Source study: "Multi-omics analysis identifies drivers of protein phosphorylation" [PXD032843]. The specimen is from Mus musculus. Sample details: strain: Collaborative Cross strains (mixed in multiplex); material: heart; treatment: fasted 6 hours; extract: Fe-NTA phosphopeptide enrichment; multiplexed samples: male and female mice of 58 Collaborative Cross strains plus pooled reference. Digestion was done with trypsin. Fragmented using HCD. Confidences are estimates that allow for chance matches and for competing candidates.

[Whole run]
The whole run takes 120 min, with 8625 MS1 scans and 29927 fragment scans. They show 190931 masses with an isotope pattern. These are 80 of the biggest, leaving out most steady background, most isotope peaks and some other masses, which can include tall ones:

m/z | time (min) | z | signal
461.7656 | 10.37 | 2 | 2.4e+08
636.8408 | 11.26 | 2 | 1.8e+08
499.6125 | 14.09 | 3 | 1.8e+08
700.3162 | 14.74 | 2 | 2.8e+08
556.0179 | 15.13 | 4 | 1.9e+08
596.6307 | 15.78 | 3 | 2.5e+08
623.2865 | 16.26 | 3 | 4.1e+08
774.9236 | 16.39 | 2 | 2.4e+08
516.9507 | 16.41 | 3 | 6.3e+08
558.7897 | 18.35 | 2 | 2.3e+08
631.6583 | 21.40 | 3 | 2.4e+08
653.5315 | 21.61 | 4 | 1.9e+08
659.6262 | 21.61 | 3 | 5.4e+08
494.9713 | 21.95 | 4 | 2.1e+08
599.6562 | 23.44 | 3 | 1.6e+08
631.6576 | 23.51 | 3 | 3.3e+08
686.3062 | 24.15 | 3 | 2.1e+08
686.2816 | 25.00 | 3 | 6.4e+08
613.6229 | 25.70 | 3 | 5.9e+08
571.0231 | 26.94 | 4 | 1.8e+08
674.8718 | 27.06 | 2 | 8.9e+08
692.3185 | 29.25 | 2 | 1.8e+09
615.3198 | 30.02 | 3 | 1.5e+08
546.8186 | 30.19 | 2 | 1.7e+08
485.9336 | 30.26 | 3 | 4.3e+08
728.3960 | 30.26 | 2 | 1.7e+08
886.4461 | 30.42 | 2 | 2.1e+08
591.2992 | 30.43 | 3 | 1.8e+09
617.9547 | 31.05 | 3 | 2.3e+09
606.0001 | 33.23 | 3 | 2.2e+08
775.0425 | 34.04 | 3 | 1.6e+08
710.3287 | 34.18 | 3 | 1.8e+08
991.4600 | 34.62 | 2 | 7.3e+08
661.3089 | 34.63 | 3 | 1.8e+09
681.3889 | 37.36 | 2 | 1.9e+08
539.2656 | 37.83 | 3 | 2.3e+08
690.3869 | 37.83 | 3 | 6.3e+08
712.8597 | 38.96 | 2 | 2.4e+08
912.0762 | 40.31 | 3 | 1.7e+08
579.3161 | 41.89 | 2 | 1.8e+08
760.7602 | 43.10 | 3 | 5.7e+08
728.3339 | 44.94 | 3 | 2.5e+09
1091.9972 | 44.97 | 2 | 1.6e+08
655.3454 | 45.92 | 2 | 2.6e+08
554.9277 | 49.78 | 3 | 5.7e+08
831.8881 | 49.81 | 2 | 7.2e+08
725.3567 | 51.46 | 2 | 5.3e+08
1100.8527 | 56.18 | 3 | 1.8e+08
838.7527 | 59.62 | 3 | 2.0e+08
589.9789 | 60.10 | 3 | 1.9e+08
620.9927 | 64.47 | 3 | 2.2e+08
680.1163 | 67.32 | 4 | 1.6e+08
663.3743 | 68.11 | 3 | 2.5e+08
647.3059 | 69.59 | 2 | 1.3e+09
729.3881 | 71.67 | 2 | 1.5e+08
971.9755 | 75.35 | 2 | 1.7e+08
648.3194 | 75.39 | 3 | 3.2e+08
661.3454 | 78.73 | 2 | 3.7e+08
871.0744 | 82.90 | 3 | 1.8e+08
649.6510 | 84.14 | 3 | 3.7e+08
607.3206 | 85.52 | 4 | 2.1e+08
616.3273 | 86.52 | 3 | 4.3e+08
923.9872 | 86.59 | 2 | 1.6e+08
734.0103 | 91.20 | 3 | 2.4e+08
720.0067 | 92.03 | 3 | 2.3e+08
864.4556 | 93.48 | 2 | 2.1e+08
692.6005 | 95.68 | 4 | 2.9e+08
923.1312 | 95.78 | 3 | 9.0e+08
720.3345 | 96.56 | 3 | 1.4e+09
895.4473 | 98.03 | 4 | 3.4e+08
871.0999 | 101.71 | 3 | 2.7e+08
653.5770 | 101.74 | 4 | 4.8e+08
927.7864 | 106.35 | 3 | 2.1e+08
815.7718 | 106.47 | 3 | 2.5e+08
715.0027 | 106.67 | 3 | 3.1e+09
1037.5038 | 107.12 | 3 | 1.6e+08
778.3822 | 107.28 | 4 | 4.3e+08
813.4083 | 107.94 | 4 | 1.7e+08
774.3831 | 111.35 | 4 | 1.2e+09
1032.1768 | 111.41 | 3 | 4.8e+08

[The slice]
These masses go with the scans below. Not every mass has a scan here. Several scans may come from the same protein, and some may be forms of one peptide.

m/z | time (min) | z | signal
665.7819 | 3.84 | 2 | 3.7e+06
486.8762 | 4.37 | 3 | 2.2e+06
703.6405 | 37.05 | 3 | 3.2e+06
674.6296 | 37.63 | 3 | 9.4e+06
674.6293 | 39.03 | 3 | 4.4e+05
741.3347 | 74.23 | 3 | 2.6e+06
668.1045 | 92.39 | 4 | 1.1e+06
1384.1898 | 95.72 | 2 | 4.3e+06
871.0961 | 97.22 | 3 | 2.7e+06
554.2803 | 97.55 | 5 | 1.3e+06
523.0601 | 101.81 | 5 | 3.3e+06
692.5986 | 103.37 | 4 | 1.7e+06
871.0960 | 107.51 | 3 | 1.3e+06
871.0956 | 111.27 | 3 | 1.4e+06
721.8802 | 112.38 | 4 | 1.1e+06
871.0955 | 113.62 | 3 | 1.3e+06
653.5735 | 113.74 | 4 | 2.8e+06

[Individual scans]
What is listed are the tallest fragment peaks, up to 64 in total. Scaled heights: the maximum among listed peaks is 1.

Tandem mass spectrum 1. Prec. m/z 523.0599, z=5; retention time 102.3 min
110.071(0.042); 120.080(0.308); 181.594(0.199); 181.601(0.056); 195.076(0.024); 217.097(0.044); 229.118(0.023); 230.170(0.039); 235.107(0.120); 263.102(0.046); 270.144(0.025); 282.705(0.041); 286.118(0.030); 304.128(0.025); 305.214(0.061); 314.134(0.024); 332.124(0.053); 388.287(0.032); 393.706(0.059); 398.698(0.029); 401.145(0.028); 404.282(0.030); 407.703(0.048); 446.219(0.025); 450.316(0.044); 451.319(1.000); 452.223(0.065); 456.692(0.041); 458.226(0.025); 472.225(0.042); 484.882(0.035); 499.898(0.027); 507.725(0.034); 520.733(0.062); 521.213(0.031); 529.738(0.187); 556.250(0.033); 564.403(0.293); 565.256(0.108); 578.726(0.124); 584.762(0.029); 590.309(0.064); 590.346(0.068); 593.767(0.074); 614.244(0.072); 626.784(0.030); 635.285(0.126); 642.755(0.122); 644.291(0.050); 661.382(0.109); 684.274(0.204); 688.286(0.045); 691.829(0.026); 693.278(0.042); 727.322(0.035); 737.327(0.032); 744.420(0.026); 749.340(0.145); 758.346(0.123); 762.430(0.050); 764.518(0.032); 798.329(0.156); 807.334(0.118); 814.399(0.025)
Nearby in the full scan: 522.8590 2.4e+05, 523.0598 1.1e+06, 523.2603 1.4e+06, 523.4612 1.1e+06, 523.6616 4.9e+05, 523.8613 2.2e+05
Fragment ions:
- 451.319: y1 +K[TMTpro]
- 564.403: y2 +L
- 282.705: y2(2+)
- 764.518: y4 +SL
- 688.286: b3 +[TMTpro]-T[Phospho]SD
- 456.692: b5(2+) +SH
- 521.213: b6(2+) +E
- 578.726: b7(2+) +D
- 614.244: b8(2+) +A
- 642.755: b9(2+) +G
- 693.278: b10(2+) +T
- 807.334: b12(2+) +LD
- 590.309: b3-98
- 814.399: b5-98
- 407.703: b5-98(2+)
- 472.225: b6-98(2+)
- 529.738: b7-98(2+)
- 565.256: b8-98(2+)
- 593.767: b9-98(2+)
- 644.291: b10-98(2+)
- 684.274: b10-18(2+)
- 758.346: b12-98(2+)
- 798.329: b12-18(2+)
- 217.097: int(FS-18)
- 229.118: int(LD)
- 235.107: int(FS)
- 263.102: int(DF)
- 110.071: Imm-H
- 120.080: Imm-F
- 305.214: intact tag
Best candidate: [TMTpro]-T[Phospho]SDSHEDAGTLDFSSLLK[TMTpro]
P(correct): 0.55
Other candidates: [TMTpro]-TS[Phospho]DSHEDAGTLDFSSLLK[TMTpro] 0.40
The site of the modification is ambiguous.
From: Myosin-binding protein C, cardiac-type (Mybpc3, Q3UIK0)

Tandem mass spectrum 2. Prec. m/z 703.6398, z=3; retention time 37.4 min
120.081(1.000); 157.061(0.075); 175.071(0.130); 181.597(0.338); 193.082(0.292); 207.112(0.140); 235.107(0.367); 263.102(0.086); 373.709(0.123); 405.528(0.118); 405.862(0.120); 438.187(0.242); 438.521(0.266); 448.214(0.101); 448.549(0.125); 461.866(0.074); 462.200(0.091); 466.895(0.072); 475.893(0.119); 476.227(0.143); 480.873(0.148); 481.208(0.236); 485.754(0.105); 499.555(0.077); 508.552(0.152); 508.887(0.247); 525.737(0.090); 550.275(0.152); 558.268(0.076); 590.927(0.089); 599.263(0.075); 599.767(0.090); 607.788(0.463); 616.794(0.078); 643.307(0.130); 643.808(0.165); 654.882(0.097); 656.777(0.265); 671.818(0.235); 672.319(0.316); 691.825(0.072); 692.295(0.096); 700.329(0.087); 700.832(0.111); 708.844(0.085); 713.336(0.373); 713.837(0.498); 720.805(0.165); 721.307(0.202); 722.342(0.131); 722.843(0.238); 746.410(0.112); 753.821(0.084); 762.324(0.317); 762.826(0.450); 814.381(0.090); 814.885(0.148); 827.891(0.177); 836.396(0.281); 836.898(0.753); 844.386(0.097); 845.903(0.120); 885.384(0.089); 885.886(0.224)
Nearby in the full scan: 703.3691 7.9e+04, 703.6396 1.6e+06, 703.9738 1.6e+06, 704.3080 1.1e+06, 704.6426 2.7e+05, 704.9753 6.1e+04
Fragment ions:
- 193.082: y2 +SS
- 844.386: b4
- 599.263: b7(2+) +SHE
- 656.777: b8(2+) +D
- 692.295: b9(2+) +A
- 720.805: b10(2+) +G
- 885.384: b13(2+) +TLD
- 175.071: y2-18
- 746.410: b4-98
- 373.709: b4-98(2+)
- 485.754: b6-98(2+)
- 525.737: b6-18(2+)
- 550.275: b7-98(2+)
- 607.788: b8-98(2+)
- 643.307: b9-98(2+)
- 671.818: b10-98(2+)
- 722.342: b11-98(2+)
- 762.324: b11-18(2+)
- 836.396: b13-98(2+)
- 120.081: Imm-F
- 599.767: b7(2+) M+1
- 643.808: b9-98(2+) M+1
- 672.319: b10-98(2+) M+1
- 721.307: b10(2+) M+1
- 762.826: b11-18(2+) M+1
Best candidate: [TMTpro]-RTS[Phospho]DSHEDAGTLDFSS
P(correct): 0.55
Other candidates: [TMTpro]-RT[Phospho]SDSHEDAGTLDFSS 0.40
The site of the modification is ambiguous.
From: Myosin-binding protein C, cardiac-type (Mybpc3, Q3UIK0)

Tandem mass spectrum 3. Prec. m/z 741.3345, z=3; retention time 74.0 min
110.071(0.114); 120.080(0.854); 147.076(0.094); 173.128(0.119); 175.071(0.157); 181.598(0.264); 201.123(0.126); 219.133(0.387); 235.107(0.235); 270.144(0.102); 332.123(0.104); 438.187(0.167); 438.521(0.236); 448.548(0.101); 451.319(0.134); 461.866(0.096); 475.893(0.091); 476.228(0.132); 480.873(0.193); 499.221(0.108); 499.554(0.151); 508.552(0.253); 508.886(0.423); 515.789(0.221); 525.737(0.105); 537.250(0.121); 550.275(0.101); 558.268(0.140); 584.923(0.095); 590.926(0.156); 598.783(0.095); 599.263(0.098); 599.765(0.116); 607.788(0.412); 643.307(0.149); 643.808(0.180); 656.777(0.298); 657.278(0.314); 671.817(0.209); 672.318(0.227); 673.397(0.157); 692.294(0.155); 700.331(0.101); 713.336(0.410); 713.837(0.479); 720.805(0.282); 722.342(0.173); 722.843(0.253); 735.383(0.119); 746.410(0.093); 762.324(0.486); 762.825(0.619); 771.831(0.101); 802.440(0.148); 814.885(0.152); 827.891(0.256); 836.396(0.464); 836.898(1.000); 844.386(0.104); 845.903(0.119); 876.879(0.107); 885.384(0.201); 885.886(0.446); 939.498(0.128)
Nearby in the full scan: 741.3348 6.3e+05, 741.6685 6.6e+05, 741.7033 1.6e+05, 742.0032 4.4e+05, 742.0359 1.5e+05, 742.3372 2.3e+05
Fragment ions:
- 219.133: y2 +SL
- 844.386: b4
- 599.263: b7(2+) +SHE
- 656.777: b8(2+) +D
- 692.294: b9(2+) +A
- 720.805: b10(2+) +G
- 885.384: b13(2+) +TLD
- 201.123: y2-18
- 746.410: b4-98
- 525.737: b6-18(2+)
- 550.275: b7-98(2+)
- 607.788: b8-98(2+)
- 643.307: b9-98(2+)
- 671.817: b10-98(2+)
- 722.342: b11-98(2+)
- 762.324: b11-18(2+)
- 836.396: b13-98(2+)
- 110.071: Imm-H
- 120.080: Imm-F
- 599.765: b7(2+) M+1
- 643.808: b9-98(2+) M+1
- 657.278: b8(2+) M+1
- 672.318: b10-98(2+) M+1
- 722.843: b11-98(2+) M+1
- 762.825: b11-18(2+) M+1
Best candidate: [TMTpro]-RTS[Phospho]DSHEDAGTLDFSSL
P(correct): 0.40
Other candidates: [TMTpro]-RT[Phospho]SDSHEDAGTLDFSSL 0.35; [TMTpro]-RTSDS[Phospho]HEDAGTLDFSSL 0.20
The site of the modification is ambiguous.
From: Myosin-binding protein C, cardiac-type (Mybpc3, Q3UIK0)

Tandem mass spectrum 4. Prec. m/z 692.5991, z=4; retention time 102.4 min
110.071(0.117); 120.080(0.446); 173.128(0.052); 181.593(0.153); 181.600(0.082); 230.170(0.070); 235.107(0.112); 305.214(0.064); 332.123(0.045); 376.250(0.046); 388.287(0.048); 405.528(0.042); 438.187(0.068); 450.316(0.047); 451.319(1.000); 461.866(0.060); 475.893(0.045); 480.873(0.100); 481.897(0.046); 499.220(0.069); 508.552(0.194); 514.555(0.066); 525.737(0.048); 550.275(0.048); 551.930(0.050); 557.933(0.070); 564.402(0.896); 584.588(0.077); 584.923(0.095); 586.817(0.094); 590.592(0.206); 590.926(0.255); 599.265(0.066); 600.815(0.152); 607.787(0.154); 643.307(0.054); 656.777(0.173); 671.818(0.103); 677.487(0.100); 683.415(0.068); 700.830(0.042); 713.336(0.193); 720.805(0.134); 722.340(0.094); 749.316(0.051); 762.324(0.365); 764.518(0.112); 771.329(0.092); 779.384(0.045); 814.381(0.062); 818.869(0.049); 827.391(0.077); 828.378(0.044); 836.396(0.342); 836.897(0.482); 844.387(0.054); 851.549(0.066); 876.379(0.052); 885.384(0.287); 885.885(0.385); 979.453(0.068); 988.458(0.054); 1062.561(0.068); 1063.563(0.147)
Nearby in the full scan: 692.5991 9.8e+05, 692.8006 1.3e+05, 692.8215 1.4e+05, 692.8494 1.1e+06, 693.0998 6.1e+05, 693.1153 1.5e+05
Fragment ions:
- 451.319: y1 +K[TMTpro]
- 564.402: y2 +L
- 677.487: y3 +L
- 764.518: y4 +S
- 851.549: y5 +S
- 599.265: b7(2+)
- 656.777: b8(2+) +D
- 438.187: b8(3+)
- 461.866: b9(3+) +A
- 720.805: b10(2+) +G
- 480.873: b10(3+)
- 771.329: b11(2+) +T
- 514.555: b11(3+)
- 885.384: b13(2+) +LD
- 590.592: b13(3+)
- 525.737: b6-18(2+)
- 550.275: b7-98(2+)
- 607.787: b8-98(2+)
- 643.307: b9-98(2+)
- 671.818: b10-98(2+)
- 722.340: b11-98(2+)
- 762.324: b11-18(2+)
- 818.869: b12-18(2+)
- 836.396: b13-98(2+)
- 876.379: b13-18(2+)
- 235.107: int(FS)
- 110.071: Imm-H
- 120.080: Imm-F
- 305.214: intact tag
- 590.926: b13(3+) M+1
- 836.897: b13-98(2+) M+1
- 885.885: b13(2+) M+1
Best candidate: [TMTpro]-RTSDS[Phospho]HEDAGTLDFSSLLK[TMTpro]
P(correct): 0.50
Other candidates: [TMTpro]-RTS[Phospho]DSHEDAGTLDFSSLLK[TMTpro] 0.30; [TMTpro]-RT[Phospho]SDSHEDAGTLDFSSLLK[TMTpro] 0.20
The site of the modification is ambiguous.
From: Myosin-binding protein C, cardiac-type (Mybpc3, Q3UIK0)

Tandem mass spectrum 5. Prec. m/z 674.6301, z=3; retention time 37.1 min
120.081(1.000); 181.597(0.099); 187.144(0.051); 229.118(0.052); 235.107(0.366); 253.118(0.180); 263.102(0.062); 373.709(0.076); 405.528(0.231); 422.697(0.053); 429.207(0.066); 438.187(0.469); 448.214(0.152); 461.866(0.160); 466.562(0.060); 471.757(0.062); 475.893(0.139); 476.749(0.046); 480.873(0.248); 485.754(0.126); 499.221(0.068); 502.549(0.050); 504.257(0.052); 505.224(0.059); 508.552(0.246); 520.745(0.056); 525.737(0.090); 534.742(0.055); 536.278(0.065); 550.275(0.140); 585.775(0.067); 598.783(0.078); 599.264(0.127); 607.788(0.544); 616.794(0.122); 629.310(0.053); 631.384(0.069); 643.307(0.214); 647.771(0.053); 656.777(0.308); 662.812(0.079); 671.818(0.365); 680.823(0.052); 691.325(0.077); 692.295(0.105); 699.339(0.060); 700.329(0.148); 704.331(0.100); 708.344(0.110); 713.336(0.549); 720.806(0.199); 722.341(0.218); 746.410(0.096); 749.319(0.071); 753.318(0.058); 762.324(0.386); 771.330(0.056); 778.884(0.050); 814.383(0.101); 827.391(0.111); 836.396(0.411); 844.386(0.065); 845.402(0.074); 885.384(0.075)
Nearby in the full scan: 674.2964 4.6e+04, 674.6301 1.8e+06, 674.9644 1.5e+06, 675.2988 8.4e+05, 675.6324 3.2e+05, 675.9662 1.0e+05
Fragment ions:
- 253.118: y2 +FS
- 844.386: b4
- 422.697: b4(2+)
- 534.742: b6(2+) +SH
- 599.264: b7(2+) +E
- 656.777: b8(2+) +D
- 692.295: b9(2+) +A
- 720.806: b10(2+) +G
- 771.330: b11(2+) +T
- 885.384: b13(2+) +LD
- 235.107: y2-18
- 631.384: b3-98
- 746.410: b4-98
- 373.709: b4-98(2+)
- 485.754: b6-98(2+)
- 525.737: b6-18(2+)
- 550.275: b7-98(2+)
- 607.788: b8-98(2+)
- 647.771: b8-18(2+)
- 643.307: b9-98(2+)
- 671.818: b10-98(2+)
- 722.341: b11-98(2+)
- 762.324: b11-18(2+)
- 778.884: b12-98(2+)
- 836.396: b13-98(2+)
- 229.118: int(LD)
- 263.102: int(DF)
- 120.081: Imm-F
Best candidate: [TMTpro]-RT[Phospho]SDSHEDAGTLDFS
P(correct): 0.50
Other candidates: [TMTpro]-RTS[Phospho]DSHEDAGTLDFS 0.45
The site of the modification is ambiguous.
From: Myosin-binding protein C, cardiac-type (Mybpc3, Q3UIK0)

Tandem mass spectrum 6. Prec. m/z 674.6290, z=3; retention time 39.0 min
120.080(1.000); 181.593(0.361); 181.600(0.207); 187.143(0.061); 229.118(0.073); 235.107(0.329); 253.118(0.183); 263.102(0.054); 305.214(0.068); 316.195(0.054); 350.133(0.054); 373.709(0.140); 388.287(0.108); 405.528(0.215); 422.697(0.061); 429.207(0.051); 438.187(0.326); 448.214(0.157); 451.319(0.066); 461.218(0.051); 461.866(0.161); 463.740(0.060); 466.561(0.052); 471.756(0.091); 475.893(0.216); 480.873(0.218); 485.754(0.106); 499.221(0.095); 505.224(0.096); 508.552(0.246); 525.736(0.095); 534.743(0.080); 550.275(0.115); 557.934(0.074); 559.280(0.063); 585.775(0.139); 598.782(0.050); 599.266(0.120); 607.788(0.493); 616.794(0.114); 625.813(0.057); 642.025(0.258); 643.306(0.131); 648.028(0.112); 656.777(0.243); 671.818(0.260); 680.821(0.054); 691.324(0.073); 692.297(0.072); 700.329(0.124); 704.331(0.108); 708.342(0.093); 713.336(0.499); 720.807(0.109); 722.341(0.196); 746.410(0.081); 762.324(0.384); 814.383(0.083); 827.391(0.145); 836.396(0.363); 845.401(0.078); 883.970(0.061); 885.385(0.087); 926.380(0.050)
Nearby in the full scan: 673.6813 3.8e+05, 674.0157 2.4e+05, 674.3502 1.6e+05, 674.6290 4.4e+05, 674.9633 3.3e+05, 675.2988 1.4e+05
Fragment ions:
- 253.118: y2 +FS
- 422.697: b4(2+)
- 534.743: b6(2+) +SH
- 599.266: b7(2+) +E
- 656.777: b8(2+) +D
- 692.297: b9(2+) +A
- 720.807: b10(2+) +G
- 885.385: b13(2+) +TLD
- 235.107: y2-18
- 350.133: y3-18
- 316.195: b3-98(2+)
- 746.410: b4-98
- 373.709: b4-98(2+)
- 485.754: b6-98(2+)
- 525.736: b6-18(2+)
- 550.275: b7-98(2+)
- 607.788: b8-98(2+)
- 643.306: b9-98(2+)
- 671.818: b10-98(2+)
- 722.341: b11-98(2+)
- 762.324: b11-18(2+)
- 836.396: b13-98(2+)
- 229.118: int(LD)
- 263.102: int(DF)
- 120.080: Imm-F
- 305.214: intact tag
Best candidate: [TMTpro]-RTS[Phospho]DSHEDAGTLDFS
P(correct): 0.70
Other candidates: [TMTpro]-RT[Phospho]SDSHEDAGTLDFS 0.30
The site of the modification is ambiguous.
From: Myosin-binding protein C, cardiac-type (Mybpc3, Q3UIK0)

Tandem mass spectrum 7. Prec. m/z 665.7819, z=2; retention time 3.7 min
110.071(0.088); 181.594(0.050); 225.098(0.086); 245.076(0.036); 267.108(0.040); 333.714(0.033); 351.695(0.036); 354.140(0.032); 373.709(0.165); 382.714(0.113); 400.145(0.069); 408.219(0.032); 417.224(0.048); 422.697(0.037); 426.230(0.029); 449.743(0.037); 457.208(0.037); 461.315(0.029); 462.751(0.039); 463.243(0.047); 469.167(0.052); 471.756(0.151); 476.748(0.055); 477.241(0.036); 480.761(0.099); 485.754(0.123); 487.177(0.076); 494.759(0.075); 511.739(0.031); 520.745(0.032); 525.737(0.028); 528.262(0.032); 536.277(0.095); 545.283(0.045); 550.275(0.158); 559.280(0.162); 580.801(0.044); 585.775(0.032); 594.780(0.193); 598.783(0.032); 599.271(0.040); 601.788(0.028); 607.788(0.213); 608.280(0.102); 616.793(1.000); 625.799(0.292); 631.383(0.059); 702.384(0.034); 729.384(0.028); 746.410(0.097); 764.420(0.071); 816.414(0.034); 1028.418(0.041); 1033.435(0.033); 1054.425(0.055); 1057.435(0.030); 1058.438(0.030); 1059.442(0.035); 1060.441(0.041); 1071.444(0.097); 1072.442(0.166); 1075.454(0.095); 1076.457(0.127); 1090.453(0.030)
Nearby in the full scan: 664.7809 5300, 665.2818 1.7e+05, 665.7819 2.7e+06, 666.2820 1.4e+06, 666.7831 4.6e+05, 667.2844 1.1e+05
Fragment ions:
- 400.145: y3 +HED
- 487.177: y4 +S
- 461.315: b1 +[TMTpro]-R
- 422.697: b4(2+) +TS[Phospho]D
- 245.076: y2-18
- 469.167: y4-18
- 631.383: b3-98
- 746.410: b4-98
- 373.709: b4-98(2+)
- 417.224: b5-98(2+)
- 457.208: b5-18(2+)
- 485.754: b6-98(2+)
- 525.737: b6-18(2+)
- 550.275: b7-98(2+)
- 616.793: p-98(2+)
- 354.140: int(SHE)
- 110.071: Imm-H
Best candidate: [TMTpro]-RTS[Phospho]DSHED
P(correct): 0.60
Other candidates: [TMTpro]-RT[Phospho]SDSHED 0.25; [TMTpro]-RTSDS[Phospho]HED 0.15
The site of the modification is ambiguous.
From: Myosin-binding protein C, cardiac-type (Mybpc3, Q3UIK0)

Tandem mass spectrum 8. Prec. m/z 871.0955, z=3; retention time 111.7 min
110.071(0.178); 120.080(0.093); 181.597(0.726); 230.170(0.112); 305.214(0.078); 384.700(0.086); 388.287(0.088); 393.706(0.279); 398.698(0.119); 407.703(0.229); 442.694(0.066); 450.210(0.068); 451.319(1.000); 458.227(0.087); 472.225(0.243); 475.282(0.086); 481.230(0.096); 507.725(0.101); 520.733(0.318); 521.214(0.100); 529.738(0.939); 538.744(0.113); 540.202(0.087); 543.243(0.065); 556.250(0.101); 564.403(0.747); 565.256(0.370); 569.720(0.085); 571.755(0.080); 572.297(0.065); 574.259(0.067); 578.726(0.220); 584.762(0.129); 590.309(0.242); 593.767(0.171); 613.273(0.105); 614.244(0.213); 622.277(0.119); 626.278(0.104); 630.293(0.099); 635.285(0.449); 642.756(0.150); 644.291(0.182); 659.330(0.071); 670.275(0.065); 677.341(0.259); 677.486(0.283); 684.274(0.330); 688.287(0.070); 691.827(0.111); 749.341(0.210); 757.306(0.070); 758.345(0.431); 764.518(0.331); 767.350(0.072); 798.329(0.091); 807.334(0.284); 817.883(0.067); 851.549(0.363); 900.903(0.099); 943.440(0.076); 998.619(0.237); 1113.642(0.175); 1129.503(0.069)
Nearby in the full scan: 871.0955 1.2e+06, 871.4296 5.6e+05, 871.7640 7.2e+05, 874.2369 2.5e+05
Fragment ions:
- 451.319: y1 +K[TMTpro]
- 564.403: y2 +L
- 677.486: y3 +L
- 764.518: y4 +S
- 851.549: y5 +S
- 998.619: y6 +F
- 1113.642: y7 +D
- 688.287: b3 +[TMTpro]-T[Phospho]SD
- 521.214: b6(2+) +SHE
- 578.726: b7(2+) +D
- 614.244: b8(2+) +A
- 642.756: b9(2+) +G
- 807.334: b12(2+) +TLD
- 475.282: b2-98
- 590.309: b3-98
- 670.275: b3-18
- 677.341: b4-98
- 757.306: b4-18
- 407.703: b5-98(2+)
- 943.440: b6-98
- 472.225: b6-98(2+)
- 529.738: b7-98(2+)
- 569.720: b7-18(2+)
- 1129.503: b8-98
- 565.256: b8-98(2+)
- 593.767: b9-98(2+)
- 644.291: b10-98(2+)
- 684.274: b10-18(2+)
- 758.345: b12-98(2+)
- 798.329: b12-18(2+)
- 110.071: Imm-H
- 120.080: Imm-F
- 305.214: intact tag
Best candidate: [TMTpro]-T[Phospho]SDSHEDAGTLDFSSLLK[TMTpro]
P(correct): 0.90
Other candidates: [TMTpro]-TS[Phospho]DSHEDAGTLDFSSLLK[TMTpro] 0.10
The site of the modification is ambiguous.
From: Myosin-binding protein C, cardiac-type (Mybpc3, Q3UIK0)

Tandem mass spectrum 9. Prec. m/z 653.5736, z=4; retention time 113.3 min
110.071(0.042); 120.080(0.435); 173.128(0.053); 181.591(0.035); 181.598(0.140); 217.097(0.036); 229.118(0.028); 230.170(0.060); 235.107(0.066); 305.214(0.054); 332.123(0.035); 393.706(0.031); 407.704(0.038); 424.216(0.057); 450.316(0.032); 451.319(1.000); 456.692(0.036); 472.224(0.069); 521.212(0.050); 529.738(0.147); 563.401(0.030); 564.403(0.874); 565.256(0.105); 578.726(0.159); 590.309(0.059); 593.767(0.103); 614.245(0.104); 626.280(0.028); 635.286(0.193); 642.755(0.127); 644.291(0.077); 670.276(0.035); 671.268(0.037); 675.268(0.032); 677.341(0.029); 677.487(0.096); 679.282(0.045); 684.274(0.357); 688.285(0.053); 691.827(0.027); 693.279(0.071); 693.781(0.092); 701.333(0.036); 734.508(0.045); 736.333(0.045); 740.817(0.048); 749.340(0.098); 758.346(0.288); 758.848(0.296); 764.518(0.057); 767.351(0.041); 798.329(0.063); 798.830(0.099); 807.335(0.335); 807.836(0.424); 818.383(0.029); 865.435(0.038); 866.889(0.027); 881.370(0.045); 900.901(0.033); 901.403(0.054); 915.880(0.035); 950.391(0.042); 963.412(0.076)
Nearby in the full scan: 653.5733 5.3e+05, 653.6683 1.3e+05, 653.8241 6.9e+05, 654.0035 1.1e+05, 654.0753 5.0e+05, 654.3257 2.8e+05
The same neutral mass as scan 8, in a different charge state, but 2 min later. Shared peaks include scan 8's b7(2+), b8(2+), b9(2+), b12(2+), y1, y2, y3 and y4.
Fragment ions:
- 451.319: y1 +K[TMTpro]
- 564.403: y2 +L
- 677.487: y3 +L
- 764.518: y4 +S
- 688.285: b3 +[TMTpro]-T[Phospho]SD
- 456.692: b5(2+) +SH
- 521.212: b6(2+) +E
- 578.726: b7(2+) +D
- 614.245: b8(2+) +A
- 642.755: b9(2+) +G
- 693.279: b10(2+) +T
- 807.335: b12(2+) +LD
- 590.309: b3-98
- 670.276: b3-18
- 677.341: b4-98
- 407.704: b5-98(2+)
- 472.224: b6-98(2+)
- 529.738: b7-98(2+)
- 565.256: b8-98(2+)
- 593.767: b9-98(2+)
- 644.291: b10-98(2+)
- 684.274: b10-18(2+)
- 740.817: b11-18(2+)
- 758.346: b12-98(2+)
- 798.329: b12-18(2+)
- 217.097: int(FS-18)
- 229.118: int(LD)
- 235.107: int(FS)
- 110.071: Imm-H
- 120.080: Imm-F
- 305.214: intact tag
- 693.781: b10(2+) M+1
- 758.848: b12-98(2+) M+1
- 798.830: b12-18(2+) M+1
- 807.836: b12(2+) M+1
Best candidate: [TMTpro]-T[Phospho]SDSHEDAGTLDFSSLLK[TMTpro]
P(correct): 0.70
Other candidates: [TMTpro]-TS[Phospho]DSHEDAGTLDFSSLLK[TMTpro] 0.25
The site of the modification is ambiguous.
From: Myosin-binding protein C, cardiac-type (Mybpc3, Q3UIK0)

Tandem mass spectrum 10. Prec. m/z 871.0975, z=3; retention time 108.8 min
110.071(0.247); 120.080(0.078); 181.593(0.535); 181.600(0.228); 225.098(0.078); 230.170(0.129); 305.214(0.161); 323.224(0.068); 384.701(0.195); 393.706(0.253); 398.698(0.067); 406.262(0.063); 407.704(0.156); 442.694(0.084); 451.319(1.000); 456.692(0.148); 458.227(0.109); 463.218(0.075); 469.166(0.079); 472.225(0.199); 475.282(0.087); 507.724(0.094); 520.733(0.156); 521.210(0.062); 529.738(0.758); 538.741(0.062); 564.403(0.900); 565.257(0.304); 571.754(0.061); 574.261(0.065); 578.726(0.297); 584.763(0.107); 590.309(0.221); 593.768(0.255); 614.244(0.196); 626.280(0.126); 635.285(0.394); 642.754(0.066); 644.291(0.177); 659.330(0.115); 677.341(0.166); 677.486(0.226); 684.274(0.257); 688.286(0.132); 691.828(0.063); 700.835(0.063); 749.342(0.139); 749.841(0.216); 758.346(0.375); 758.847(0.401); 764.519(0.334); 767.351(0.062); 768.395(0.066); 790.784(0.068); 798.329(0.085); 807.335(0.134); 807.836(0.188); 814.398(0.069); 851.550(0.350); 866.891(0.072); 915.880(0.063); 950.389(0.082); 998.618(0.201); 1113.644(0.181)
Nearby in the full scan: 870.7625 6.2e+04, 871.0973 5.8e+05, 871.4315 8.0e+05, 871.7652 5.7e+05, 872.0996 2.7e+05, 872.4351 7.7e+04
The same precursor as scan 8, but 3 min earlier. A modification may sit on another residue here, which would move the fragments between the two sites. Shared peaks include scan 8's b12(2+), y1, y2, y3, y4, y5, y6 and y7.
Fragment ions:
- 451.319: y1 +K[TMTpro]
- 564.403: y2 +L
- 677.486: y3 +L
- 764.519: y4 +S
- 851.550: y5 +S
- 998.618: y6 +F
- 1113.644: y7 +D
- 406.262: b1 +[TMTpro]-T
- 688.286: b3 +S[Phospho]D
- 456.692: b5(2+) +SH
- 521.210: b6(2+) +E
- 578.726: b7(2+) +D
- 614.244: b8(2+) +A
- 642.754: b9(2+) +G
- 807.335: b12(2+) +TLD
- 475.282: b2-98
- 590.309: b3-98
- 677.341: b4-98
- 814.398: b5-98
- 407.704: b5-98(2+)
- 472.225: b6-98(2+)
- 529.738: b7-98(2+)
- 565.257: b8-98(2+)
- 593.768: b9-98(2+)
- 644.291: b10-98(2+)
- 684.274: b10-18(2+)
- 700.835: b11-98(2+)
- 758.346: b12-98(2+)
- 798.329: b12-18(2+)
- 225.098: int(SH)
- 463.218: int(LDFS)
- 469.166: int(DSHE)
- 110.071: Imm-H
- 120.080: Imm-F
- 305.214: intact tag
- 758.847: b12-98(2+) M+1
- 807.836: b12(2+) M+1
Best candidate: [TMTpro]-TS[Phospho]DSHEDAGTLDFSSLLK[TMTpro]
P(correct): 0.85
Other candidates: [TMTpro]-T[Phospho]SDSHEDAGTLDFSSLLK[TMTpro] 0.10
The site of the modification is ambiguous.
From: Myosin-binding protein C, cardiac-type (Mybpc3, Q3UIK0)

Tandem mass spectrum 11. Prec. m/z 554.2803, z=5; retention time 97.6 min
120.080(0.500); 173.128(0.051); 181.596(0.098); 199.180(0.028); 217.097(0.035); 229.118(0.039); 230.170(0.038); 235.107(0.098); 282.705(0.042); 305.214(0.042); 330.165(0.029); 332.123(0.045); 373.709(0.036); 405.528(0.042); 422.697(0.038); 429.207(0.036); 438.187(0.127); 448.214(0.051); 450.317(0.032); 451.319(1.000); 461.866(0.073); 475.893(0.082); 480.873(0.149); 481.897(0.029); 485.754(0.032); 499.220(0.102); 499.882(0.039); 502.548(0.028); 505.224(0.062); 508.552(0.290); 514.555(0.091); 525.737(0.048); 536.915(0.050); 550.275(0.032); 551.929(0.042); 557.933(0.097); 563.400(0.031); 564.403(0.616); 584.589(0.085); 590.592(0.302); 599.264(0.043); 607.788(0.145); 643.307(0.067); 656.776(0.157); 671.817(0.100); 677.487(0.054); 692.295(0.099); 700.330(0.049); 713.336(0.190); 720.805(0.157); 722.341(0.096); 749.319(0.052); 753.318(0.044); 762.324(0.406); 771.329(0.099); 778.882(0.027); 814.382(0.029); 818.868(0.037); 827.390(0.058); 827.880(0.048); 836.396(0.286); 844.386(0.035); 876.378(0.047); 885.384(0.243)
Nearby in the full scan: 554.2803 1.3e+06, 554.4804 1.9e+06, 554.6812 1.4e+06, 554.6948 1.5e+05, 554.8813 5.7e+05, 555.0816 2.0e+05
Against scan 10, this peptide measures about 156.09 Da heavier. Recurring here: scan 10's y1, y2 and y3. Shifted by that mass, divided by the ion's charge: that scan's b3 to 844.386 (b4 here), b6(2+) to 599.264 (b7(2+) here), b7(2+) to 656.776 (b8(2+) here), b8(2+) to 692.295 (b9(2+) here), b9(2+) to 720.805 (b10(2+) here).
Fragment ions:
- 451.319: y1 +K[TMTpro]
- 564.403: y2 +L
- 282.705: y2(2+)
- 677.487: y3 +L
- 844.386: b4
- 422.697: b4(2+)
- 599.264: b7(2+) +SHE
- 656.776: b8(2+) +D
- 438.187: b8(3+)
- 692.295: b9(2+) +A
- 461.866: b9(3+)
- 720.805: b10(2+) +G
- 480.873: b10(3+)
- 771.329: b11(2+) +T
- 514.555: b11(3+)
- 885.384: b13(2+) +LD
- 590.592: b13(3+)
- 373.709: b4-98(2+)
- 485.754: b6-98(2+)
- 525.737: b6-18(2+)
- 550.275: b7-98(2+)
- 607.788: b8-98(2+)
- 643.307: b9-98(2+)
- 671.817: b10-98(2+)
- 722.341: b11-98(2+)
- 762.324: b11-18(2+)
- 778.882: b12-98(2+)
- 818.868: b12-18(2+)
- 836.396: b13-98(2+)
- 876.378: b13-18(2+)
- 217.097: int(FS-18)
- 229.118: int(LD)
- 235.107: int(FS)
- 330.165: int(TLD)
- 120.080: Imm-F
- 305.214: intact tag
Best candidate: [TMTpro]-RTS[Phospho]DSHEDAGTLDFSSLLK[TMTpro]
P(correct): 0.55
Other candidates: [TMTpro]-RT[Phospho]SDSHEDAGTLDFSSLLK[TMTpro] 0.40
The site of the modification is ambiguous.
From: Myosin-binding protein C, cardiac-type (Mybpc3, Q3UIK0)

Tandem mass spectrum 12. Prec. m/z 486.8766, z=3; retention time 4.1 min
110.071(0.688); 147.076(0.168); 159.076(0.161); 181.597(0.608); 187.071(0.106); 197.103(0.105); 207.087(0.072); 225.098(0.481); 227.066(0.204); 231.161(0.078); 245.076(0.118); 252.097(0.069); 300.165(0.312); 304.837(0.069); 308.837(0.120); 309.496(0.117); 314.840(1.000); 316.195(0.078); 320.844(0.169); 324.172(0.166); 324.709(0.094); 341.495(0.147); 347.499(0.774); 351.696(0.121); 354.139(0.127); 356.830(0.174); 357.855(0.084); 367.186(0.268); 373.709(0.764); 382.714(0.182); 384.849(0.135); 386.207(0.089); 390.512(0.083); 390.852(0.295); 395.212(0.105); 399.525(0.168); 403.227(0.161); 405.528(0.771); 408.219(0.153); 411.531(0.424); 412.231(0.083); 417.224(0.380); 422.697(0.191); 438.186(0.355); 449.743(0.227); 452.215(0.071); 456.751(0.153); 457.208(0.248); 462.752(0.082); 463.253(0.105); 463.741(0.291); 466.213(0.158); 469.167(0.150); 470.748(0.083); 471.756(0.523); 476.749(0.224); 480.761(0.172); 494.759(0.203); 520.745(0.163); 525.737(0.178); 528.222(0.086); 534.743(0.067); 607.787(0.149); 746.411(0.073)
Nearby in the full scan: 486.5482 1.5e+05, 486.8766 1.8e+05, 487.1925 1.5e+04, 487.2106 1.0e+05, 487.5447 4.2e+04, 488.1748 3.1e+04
Fragment ions:
- 147.076: y2 +AG
- 231.161: b1(2+) +[TMTpro]-R
- 422.697: b4(2+) +TS[Phospho]D
- 466.213: b5(2+) +S
- 534.743: b6(2+) +H
- 316.195: b3-98(2+)
- 746.411: b4-98
- 373.709: b4-98(2+)
- 417.224: b5-98(2+)
- 457.208: b5-18(2+)
- 525.737: b6-18(2+)
- 607.787: b8-98(2+)
- 354.139: int(SHE)
- 469.167: int(DSHE)
- 110.071: Imm-H
Best candidate: [TMTpro]-RTS[Phospho]DSHEDAG
P(correct): 0.65
Other candidates: [TMTpro]-RT[Phospho]SDSHEDAG 0.35
The site of the modification is ambiguous.
From: Myosin-binding protein C, cardiac-type (Mybpc3, Q3UIK0)

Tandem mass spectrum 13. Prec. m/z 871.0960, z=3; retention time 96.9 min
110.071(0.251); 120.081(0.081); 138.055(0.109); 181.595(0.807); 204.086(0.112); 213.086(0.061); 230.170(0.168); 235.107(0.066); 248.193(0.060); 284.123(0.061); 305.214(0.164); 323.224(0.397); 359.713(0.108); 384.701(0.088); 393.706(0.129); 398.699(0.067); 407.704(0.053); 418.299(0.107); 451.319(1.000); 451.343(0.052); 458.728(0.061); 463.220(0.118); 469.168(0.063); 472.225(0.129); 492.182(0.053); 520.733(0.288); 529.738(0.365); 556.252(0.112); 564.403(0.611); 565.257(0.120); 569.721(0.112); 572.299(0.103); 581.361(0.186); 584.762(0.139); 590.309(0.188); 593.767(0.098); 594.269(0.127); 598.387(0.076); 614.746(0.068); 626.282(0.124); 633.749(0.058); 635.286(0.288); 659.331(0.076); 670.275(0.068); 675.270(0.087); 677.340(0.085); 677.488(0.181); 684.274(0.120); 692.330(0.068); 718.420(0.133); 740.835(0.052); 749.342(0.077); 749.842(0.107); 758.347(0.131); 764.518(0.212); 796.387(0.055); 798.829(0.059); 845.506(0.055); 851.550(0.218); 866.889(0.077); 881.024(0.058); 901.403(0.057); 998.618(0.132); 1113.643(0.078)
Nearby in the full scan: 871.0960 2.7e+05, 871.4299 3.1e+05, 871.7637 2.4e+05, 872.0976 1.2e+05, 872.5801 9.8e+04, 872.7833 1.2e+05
Same precursor as scan 8, but 15 min earlier. Shared peaks include scan 8's y1, y2, y3, y4, y5, y6 and y7.
Fragment ions:
- 451.319: y1 +K[TMTpro]
- 564.403: y2 +L
- 677.488: y3 +L
- 764.518: y4 +S
- 851.550: y5 +S
- 998.618: y6 +F
- 1113.643: y7 +D
- 590.309: b3-98
- 670.275: b3-18
- 677.340: b4-98
- 407.704: b5-98(2+)
- 472.225: b6-98(2+)
- 529.738: b7-98(2+)
- 569.721: b7-18(2+)
- 565.257: b8-98(2+)
- 593.767: b9-98(2+)
- 633.749: b9-18(2+)
- 684.274: b10-18(2+)
- 758.347: b12-98(2+)
- 235.107: int(FS)
- 463.220: int(LDFS)
- 469.168: int(DSHE)
- 110.071: Imm-H
- 120.081: Imm-F
- 305.214: intact tag
- 594.269: b9-98(2+) M+1
Best candidate: [TMTpro]-T[Phospho]SDSHEDAGTLDFSSLLK[TMTpro]
P(correct): 0.80
Other candidates: [TMTpro]-TS[Phospho]DSHEDAGTLDFSSLLK[TMTpro] 0.15
The site of the modification is ambiguous.
From: Myosin-binding protein C, cardiac-type (Mybpc3, Q3UIK0)

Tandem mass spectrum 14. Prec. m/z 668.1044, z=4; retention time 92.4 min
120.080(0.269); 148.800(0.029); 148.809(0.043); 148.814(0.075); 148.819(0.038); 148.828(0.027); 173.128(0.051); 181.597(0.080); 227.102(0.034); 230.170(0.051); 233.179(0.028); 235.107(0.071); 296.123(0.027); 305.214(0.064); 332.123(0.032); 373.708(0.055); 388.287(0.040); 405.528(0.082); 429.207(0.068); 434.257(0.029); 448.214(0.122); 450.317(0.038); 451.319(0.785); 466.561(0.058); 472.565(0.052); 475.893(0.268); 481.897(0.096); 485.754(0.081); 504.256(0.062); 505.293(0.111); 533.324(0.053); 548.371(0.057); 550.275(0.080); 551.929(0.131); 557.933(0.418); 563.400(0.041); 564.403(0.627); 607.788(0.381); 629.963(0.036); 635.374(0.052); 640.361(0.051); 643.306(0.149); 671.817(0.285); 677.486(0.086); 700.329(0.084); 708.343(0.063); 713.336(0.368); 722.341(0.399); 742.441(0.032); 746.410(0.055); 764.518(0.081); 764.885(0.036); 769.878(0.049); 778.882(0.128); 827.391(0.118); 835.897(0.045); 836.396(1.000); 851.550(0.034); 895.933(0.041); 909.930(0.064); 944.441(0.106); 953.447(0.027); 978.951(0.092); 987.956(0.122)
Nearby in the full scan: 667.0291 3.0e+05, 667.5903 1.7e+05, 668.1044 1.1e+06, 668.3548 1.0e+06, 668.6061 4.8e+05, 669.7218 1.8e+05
Against scan 10, this peptide measures about 58.12 Da heavier. Shared peaks include that scan's y1, y2, y3, y4 and y5. Moved by the same mass, divided by the ion's charge: that scan's b3 to 746.410 (b4 here), b5(2+) to 485.754 (b6(2+) here), b6(2+) to 550.275 (b7(2+) here), b7(2+) to 607.788 (b8(2+) here), b8(2+) to 643.306 (b9(2+) here).
Fragment ions:
- 451.319: y1 +K[TMTpro]
- 564.403: y2 +L
- 677.486: y3 +L
- 764.518: y4 +S
- 851.550: y5 +S
- 746.410: b4
- 373.708: b4(2+)
- 485.754: b6(2+) +SH
- 550.275: b7(2+) +E
- 607.788: b8(2+) +D
- 405.528: b8(3+)
- 643.306: b9(2+) +A
- 429.207: b9(3+)
- 671.817: b10(2+) +G
- 448.214: b10(3+)
- 722.341: b11(2+) +T
- 481.897: b11(3+)
- 778.882: b12(2+) +L
- 836.396: b13(2+) +D
- 557.933: b13(3+)
- 909.930: b14(2+) +F
- 953.447: b15(2+) +S
- 713.336: b11-18(2+)
- 769.878: b12-18(2+)
- 827.391: b13-18(2+)
- 944.441: b15-18(2+)
- 987.956: b16-18(2+)
- 235.107: int(FS)
- 120.080: Imm-F
- 305.214: intact tag
Best candidate: [TMTpro]-RTS[Dehydrated]DSHEDAGTLDFSSLLK[TMTpro]
P(correct): 0.50
Other candidates: [TMTpro]-RT[Dehydrated]SDSHEDAGTLDFSSLLK[TMTpro] 0.30; [TMTpro]-RTSD[Dehydrated]SHEDAGTLDFSSLLK[TMTpro] 0.05; something else 0.15
The site of the modification is ambiguous.
From: Myosin-binding protein C, cardiac-type (Mybpc3, Q3UIK0)

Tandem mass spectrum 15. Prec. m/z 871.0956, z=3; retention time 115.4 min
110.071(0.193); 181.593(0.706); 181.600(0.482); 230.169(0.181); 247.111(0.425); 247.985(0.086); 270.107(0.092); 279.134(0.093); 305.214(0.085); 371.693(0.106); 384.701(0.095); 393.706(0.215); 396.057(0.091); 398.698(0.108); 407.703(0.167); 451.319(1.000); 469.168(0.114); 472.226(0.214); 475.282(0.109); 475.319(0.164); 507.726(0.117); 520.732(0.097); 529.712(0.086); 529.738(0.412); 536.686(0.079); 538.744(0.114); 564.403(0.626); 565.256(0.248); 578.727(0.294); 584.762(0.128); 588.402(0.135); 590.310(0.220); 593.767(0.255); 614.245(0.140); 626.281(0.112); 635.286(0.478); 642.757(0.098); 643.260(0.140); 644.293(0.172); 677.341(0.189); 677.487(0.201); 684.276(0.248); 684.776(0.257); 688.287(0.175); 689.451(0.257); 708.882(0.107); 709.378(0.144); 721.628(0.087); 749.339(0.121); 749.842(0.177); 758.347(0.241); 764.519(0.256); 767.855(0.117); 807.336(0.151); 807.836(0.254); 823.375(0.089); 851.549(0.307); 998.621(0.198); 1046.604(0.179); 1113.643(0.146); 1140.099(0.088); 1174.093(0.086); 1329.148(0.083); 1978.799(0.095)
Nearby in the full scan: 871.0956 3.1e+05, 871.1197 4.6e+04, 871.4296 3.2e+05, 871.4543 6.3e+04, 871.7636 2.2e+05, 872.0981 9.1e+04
Same precursor as scan 8, but 4 min later. The peaks in common include scan 8's b12(2+), y1, y2, y3, y4, y5, y6 and y7.
Fragment ions:
- 451.319: y1 +K[TMTpro]
- 564.403: y2 +L
- 677.487: y3 +L
- 764.519: y4 +S
- 851.549: y5 +S
- 998.621: y6 +F
- 1113.643: y7 +D
- 688.287: b3 +[TMTpro]-T[Phospho]SD
- 578.727: b7(2+)
- 614.245: b8(2+) +A
- 642.757: b9(2+) +G
- 807.336: b12(2+) +TLD
- 475.282: b2-98
- 590.310: b3-98
- 677.341: b4-98
- 407.703: b5-98(2+)
- 472.226: b6-98(2+)
- 529.738: b7-98(2+)
- 565.256: b8-98(2+)
- 593.767: b9-98(2+)
- 644.293: b10-98(2+)
- 684.276: b10-18(2+)
- 758.347: b12-98(2+)
- 469.168: int(DSHE)
- 110.071: Imm-H
- 305.214: intact tag
- 643.260: b9(2+) M+1
- 684.776: b10-18(2+) M+1
- 807.836: b12(2+) M+1
Best candidate: [TMTpro]-T[Phospho]SDSHEDAGTLDFSSLLK[TMTpro]
P(correct): 0.75
Other candidates: [TMTpro]-TS[Phospho]DSHEDAGTLDFSSLLK[TMTpro] 0.25
The site of the modification is ambiguous.
From: Myosin-binding protein C, cardiac-type (Mybpc3, Q3UIK0)

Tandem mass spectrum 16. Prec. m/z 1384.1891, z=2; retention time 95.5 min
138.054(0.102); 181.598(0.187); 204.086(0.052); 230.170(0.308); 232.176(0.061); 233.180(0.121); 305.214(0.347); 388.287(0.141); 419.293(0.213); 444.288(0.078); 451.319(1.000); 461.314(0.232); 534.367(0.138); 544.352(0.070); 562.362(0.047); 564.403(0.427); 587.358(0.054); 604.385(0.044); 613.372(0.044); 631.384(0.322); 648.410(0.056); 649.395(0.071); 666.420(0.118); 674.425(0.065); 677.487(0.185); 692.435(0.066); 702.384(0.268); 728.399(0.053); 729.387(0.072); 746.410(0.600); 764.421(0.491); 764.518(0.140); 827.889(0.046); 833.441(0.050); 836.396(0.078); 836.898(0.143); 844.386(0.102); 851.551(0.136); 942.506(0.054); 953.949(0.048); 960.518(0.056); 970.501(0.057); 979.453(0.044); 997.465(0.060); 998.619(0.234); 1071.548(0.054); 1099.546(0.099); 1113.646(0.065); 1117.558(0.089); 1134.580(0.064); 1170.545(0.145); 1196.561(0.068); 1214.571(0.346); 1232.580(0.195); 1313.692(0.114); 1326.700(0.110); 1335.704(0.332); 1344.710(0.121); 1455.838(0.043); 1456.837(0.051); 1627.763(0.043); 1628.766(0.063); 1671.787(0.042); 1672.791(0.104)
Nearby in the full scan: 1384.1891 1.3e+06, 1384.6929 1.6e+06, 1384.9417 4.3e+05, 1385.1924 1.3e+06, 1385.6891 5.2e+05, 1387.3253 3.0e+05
Compared with scan 10, the neutral mass is about 156.09 Da heavier. Shared peaks include scan 10's y1, y2, y3, y4, y5, y6 and y7. Moved by the same mass: scan 10's b1 to 562.362 (b2 here).
Fragment ions:
- 451.319: y1 +K[TMTpro]
- 564.403: y2 +L
- 677.487: y3 +L
- 764.518: y4 +S
- 851.551: y5 +S
- 998.619: y6 +F
- 1113.646: y7 +D
- 1455.838: y11
- 461.314: b1 +[TMTpro]-R
- 562.362: b2 +T
- 649.395: b3 +S
- 764.421: b4 +D
- 544.352: b2-18
- 631.384: b3-18
- 746.410: b4-18
- 833.441: b5-98
- 970.501: b6-98
- 1099.546: b7-98
- 1214.571: b8-98
- 1671.787: b13-98
- 836.396: b13-98(2+)
- 534.367: a2
- 305.214: intact tag
- 836.898: b13-98(2+) M+1
- 1456.837: y11 M+1
Best candidate: [TMTpro]-RTSDS[Phospho]HEDAGTLDFSSLLK[TMTpro]
P(correct): 0.65
Other candidates: [TMTpro]-RTSDSHEDAGT[Phospho]LDFSSLLK[TMTpro] 0.25; [TMTpro]-RTS[Phospho]DSHEDAGTLDFSSLLK[TMTpro] 0.10
The site of the modification is ambiguous.
From: Myosin-binding protein C, cardiac-type (Mybpc3, Q3UIK0)

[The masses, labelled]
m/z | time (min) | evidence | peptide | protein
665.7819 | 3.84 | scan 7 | [TMTpro]-RTS[Phospho]DSHED (site uncertain) | Mybpc3
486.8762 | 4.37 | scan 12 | [TMTpro]-RTS[Phospho]DSHEDAG (site uncertain) | Mybpc3
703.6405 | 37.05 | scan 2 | [TMTpro]-RTS[Phospho]DSHEDAGTLDFSS (site uncertain) | Mybpc3
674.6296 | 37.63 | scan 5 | [TMTpro]-RT[Phospho]SDSHEDAGTLDFS (site uncertain) | Mybpc3
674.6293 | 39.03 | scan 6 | [TMTpro]-RTS[Phospho]DSHEDAGTLDFS (site uncertain) | Mybpc3
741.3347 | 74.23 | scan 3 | [TMTpro]-RTS[Phospho]DSHEDAGTLDFSSL (site uncertain) | Mybpc3
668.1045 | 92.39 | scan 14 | [TMTpro]-RTS[Dehydrated]DSHEDAGTLDFSSLLK[TMTpro] (site uncertain) | Mybpc3
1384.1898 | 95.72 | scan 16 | [TMTpro]-RTSDS[Phospho]HEDAGTLDFSSLLK[TMTpro] (site uncertain) | Mybpc3
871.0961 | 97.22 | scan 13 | [TMTpro]-T[Phospho]SDSHEDAGTLDFSSLLK[TMTpro] (site uncertain) | Mybpc3
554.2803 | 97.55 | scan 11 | [TMTpro]-RTS[Phospho]DSHEDAGTLDFSSLLK[TMTpro] (site uncertain) | Mybpc3
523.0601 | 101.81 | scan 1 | [TMTpro]-T[Phospho]SDSHEDAGTLDFSSLLK[TMTpro] (site uncertain) | Mybpc3
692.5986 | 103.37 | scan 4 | [TMTpro]-RTSDS[Phospho]HEDAGTLDFSSLLK[TMTpro] (site uncertain) | Mybpc3
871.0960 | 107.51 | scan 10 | [TMTpro]-TS[Phospho]DSHEDAGTLDFSSLLK[TMTpro] (site uncertain) | Mybpc3
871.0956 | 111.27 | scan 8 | [TMTpro]-T[Phospho]SDSHEDAGTLDFSSLLK[TMTpro] (site uncertain) | Mybpc3
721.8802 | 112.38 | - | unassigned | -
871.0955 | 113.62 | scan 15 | [TMTpro]-T[Phospho]SDSHEDAGTLDFSSLLK[TMTpro] (site uncertain) | Mybpc3
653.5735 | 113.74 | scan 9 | [TMTpro]-T[Phospho]SDSHEDAGTLDFSSLLK[TMTpro] (site uncertain) | Mybpc3

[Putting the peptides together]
- Scans 1, 2, 3, 4, 5, 6, 7, 8, 9, 10, 11, 12, 13, 14, 15 and 16: 7 peptides of Myosin-binding protein C, cardiac-type (Mybpc3, Q3UIK0). These scans cover residues 288-306 of its 1278 residues.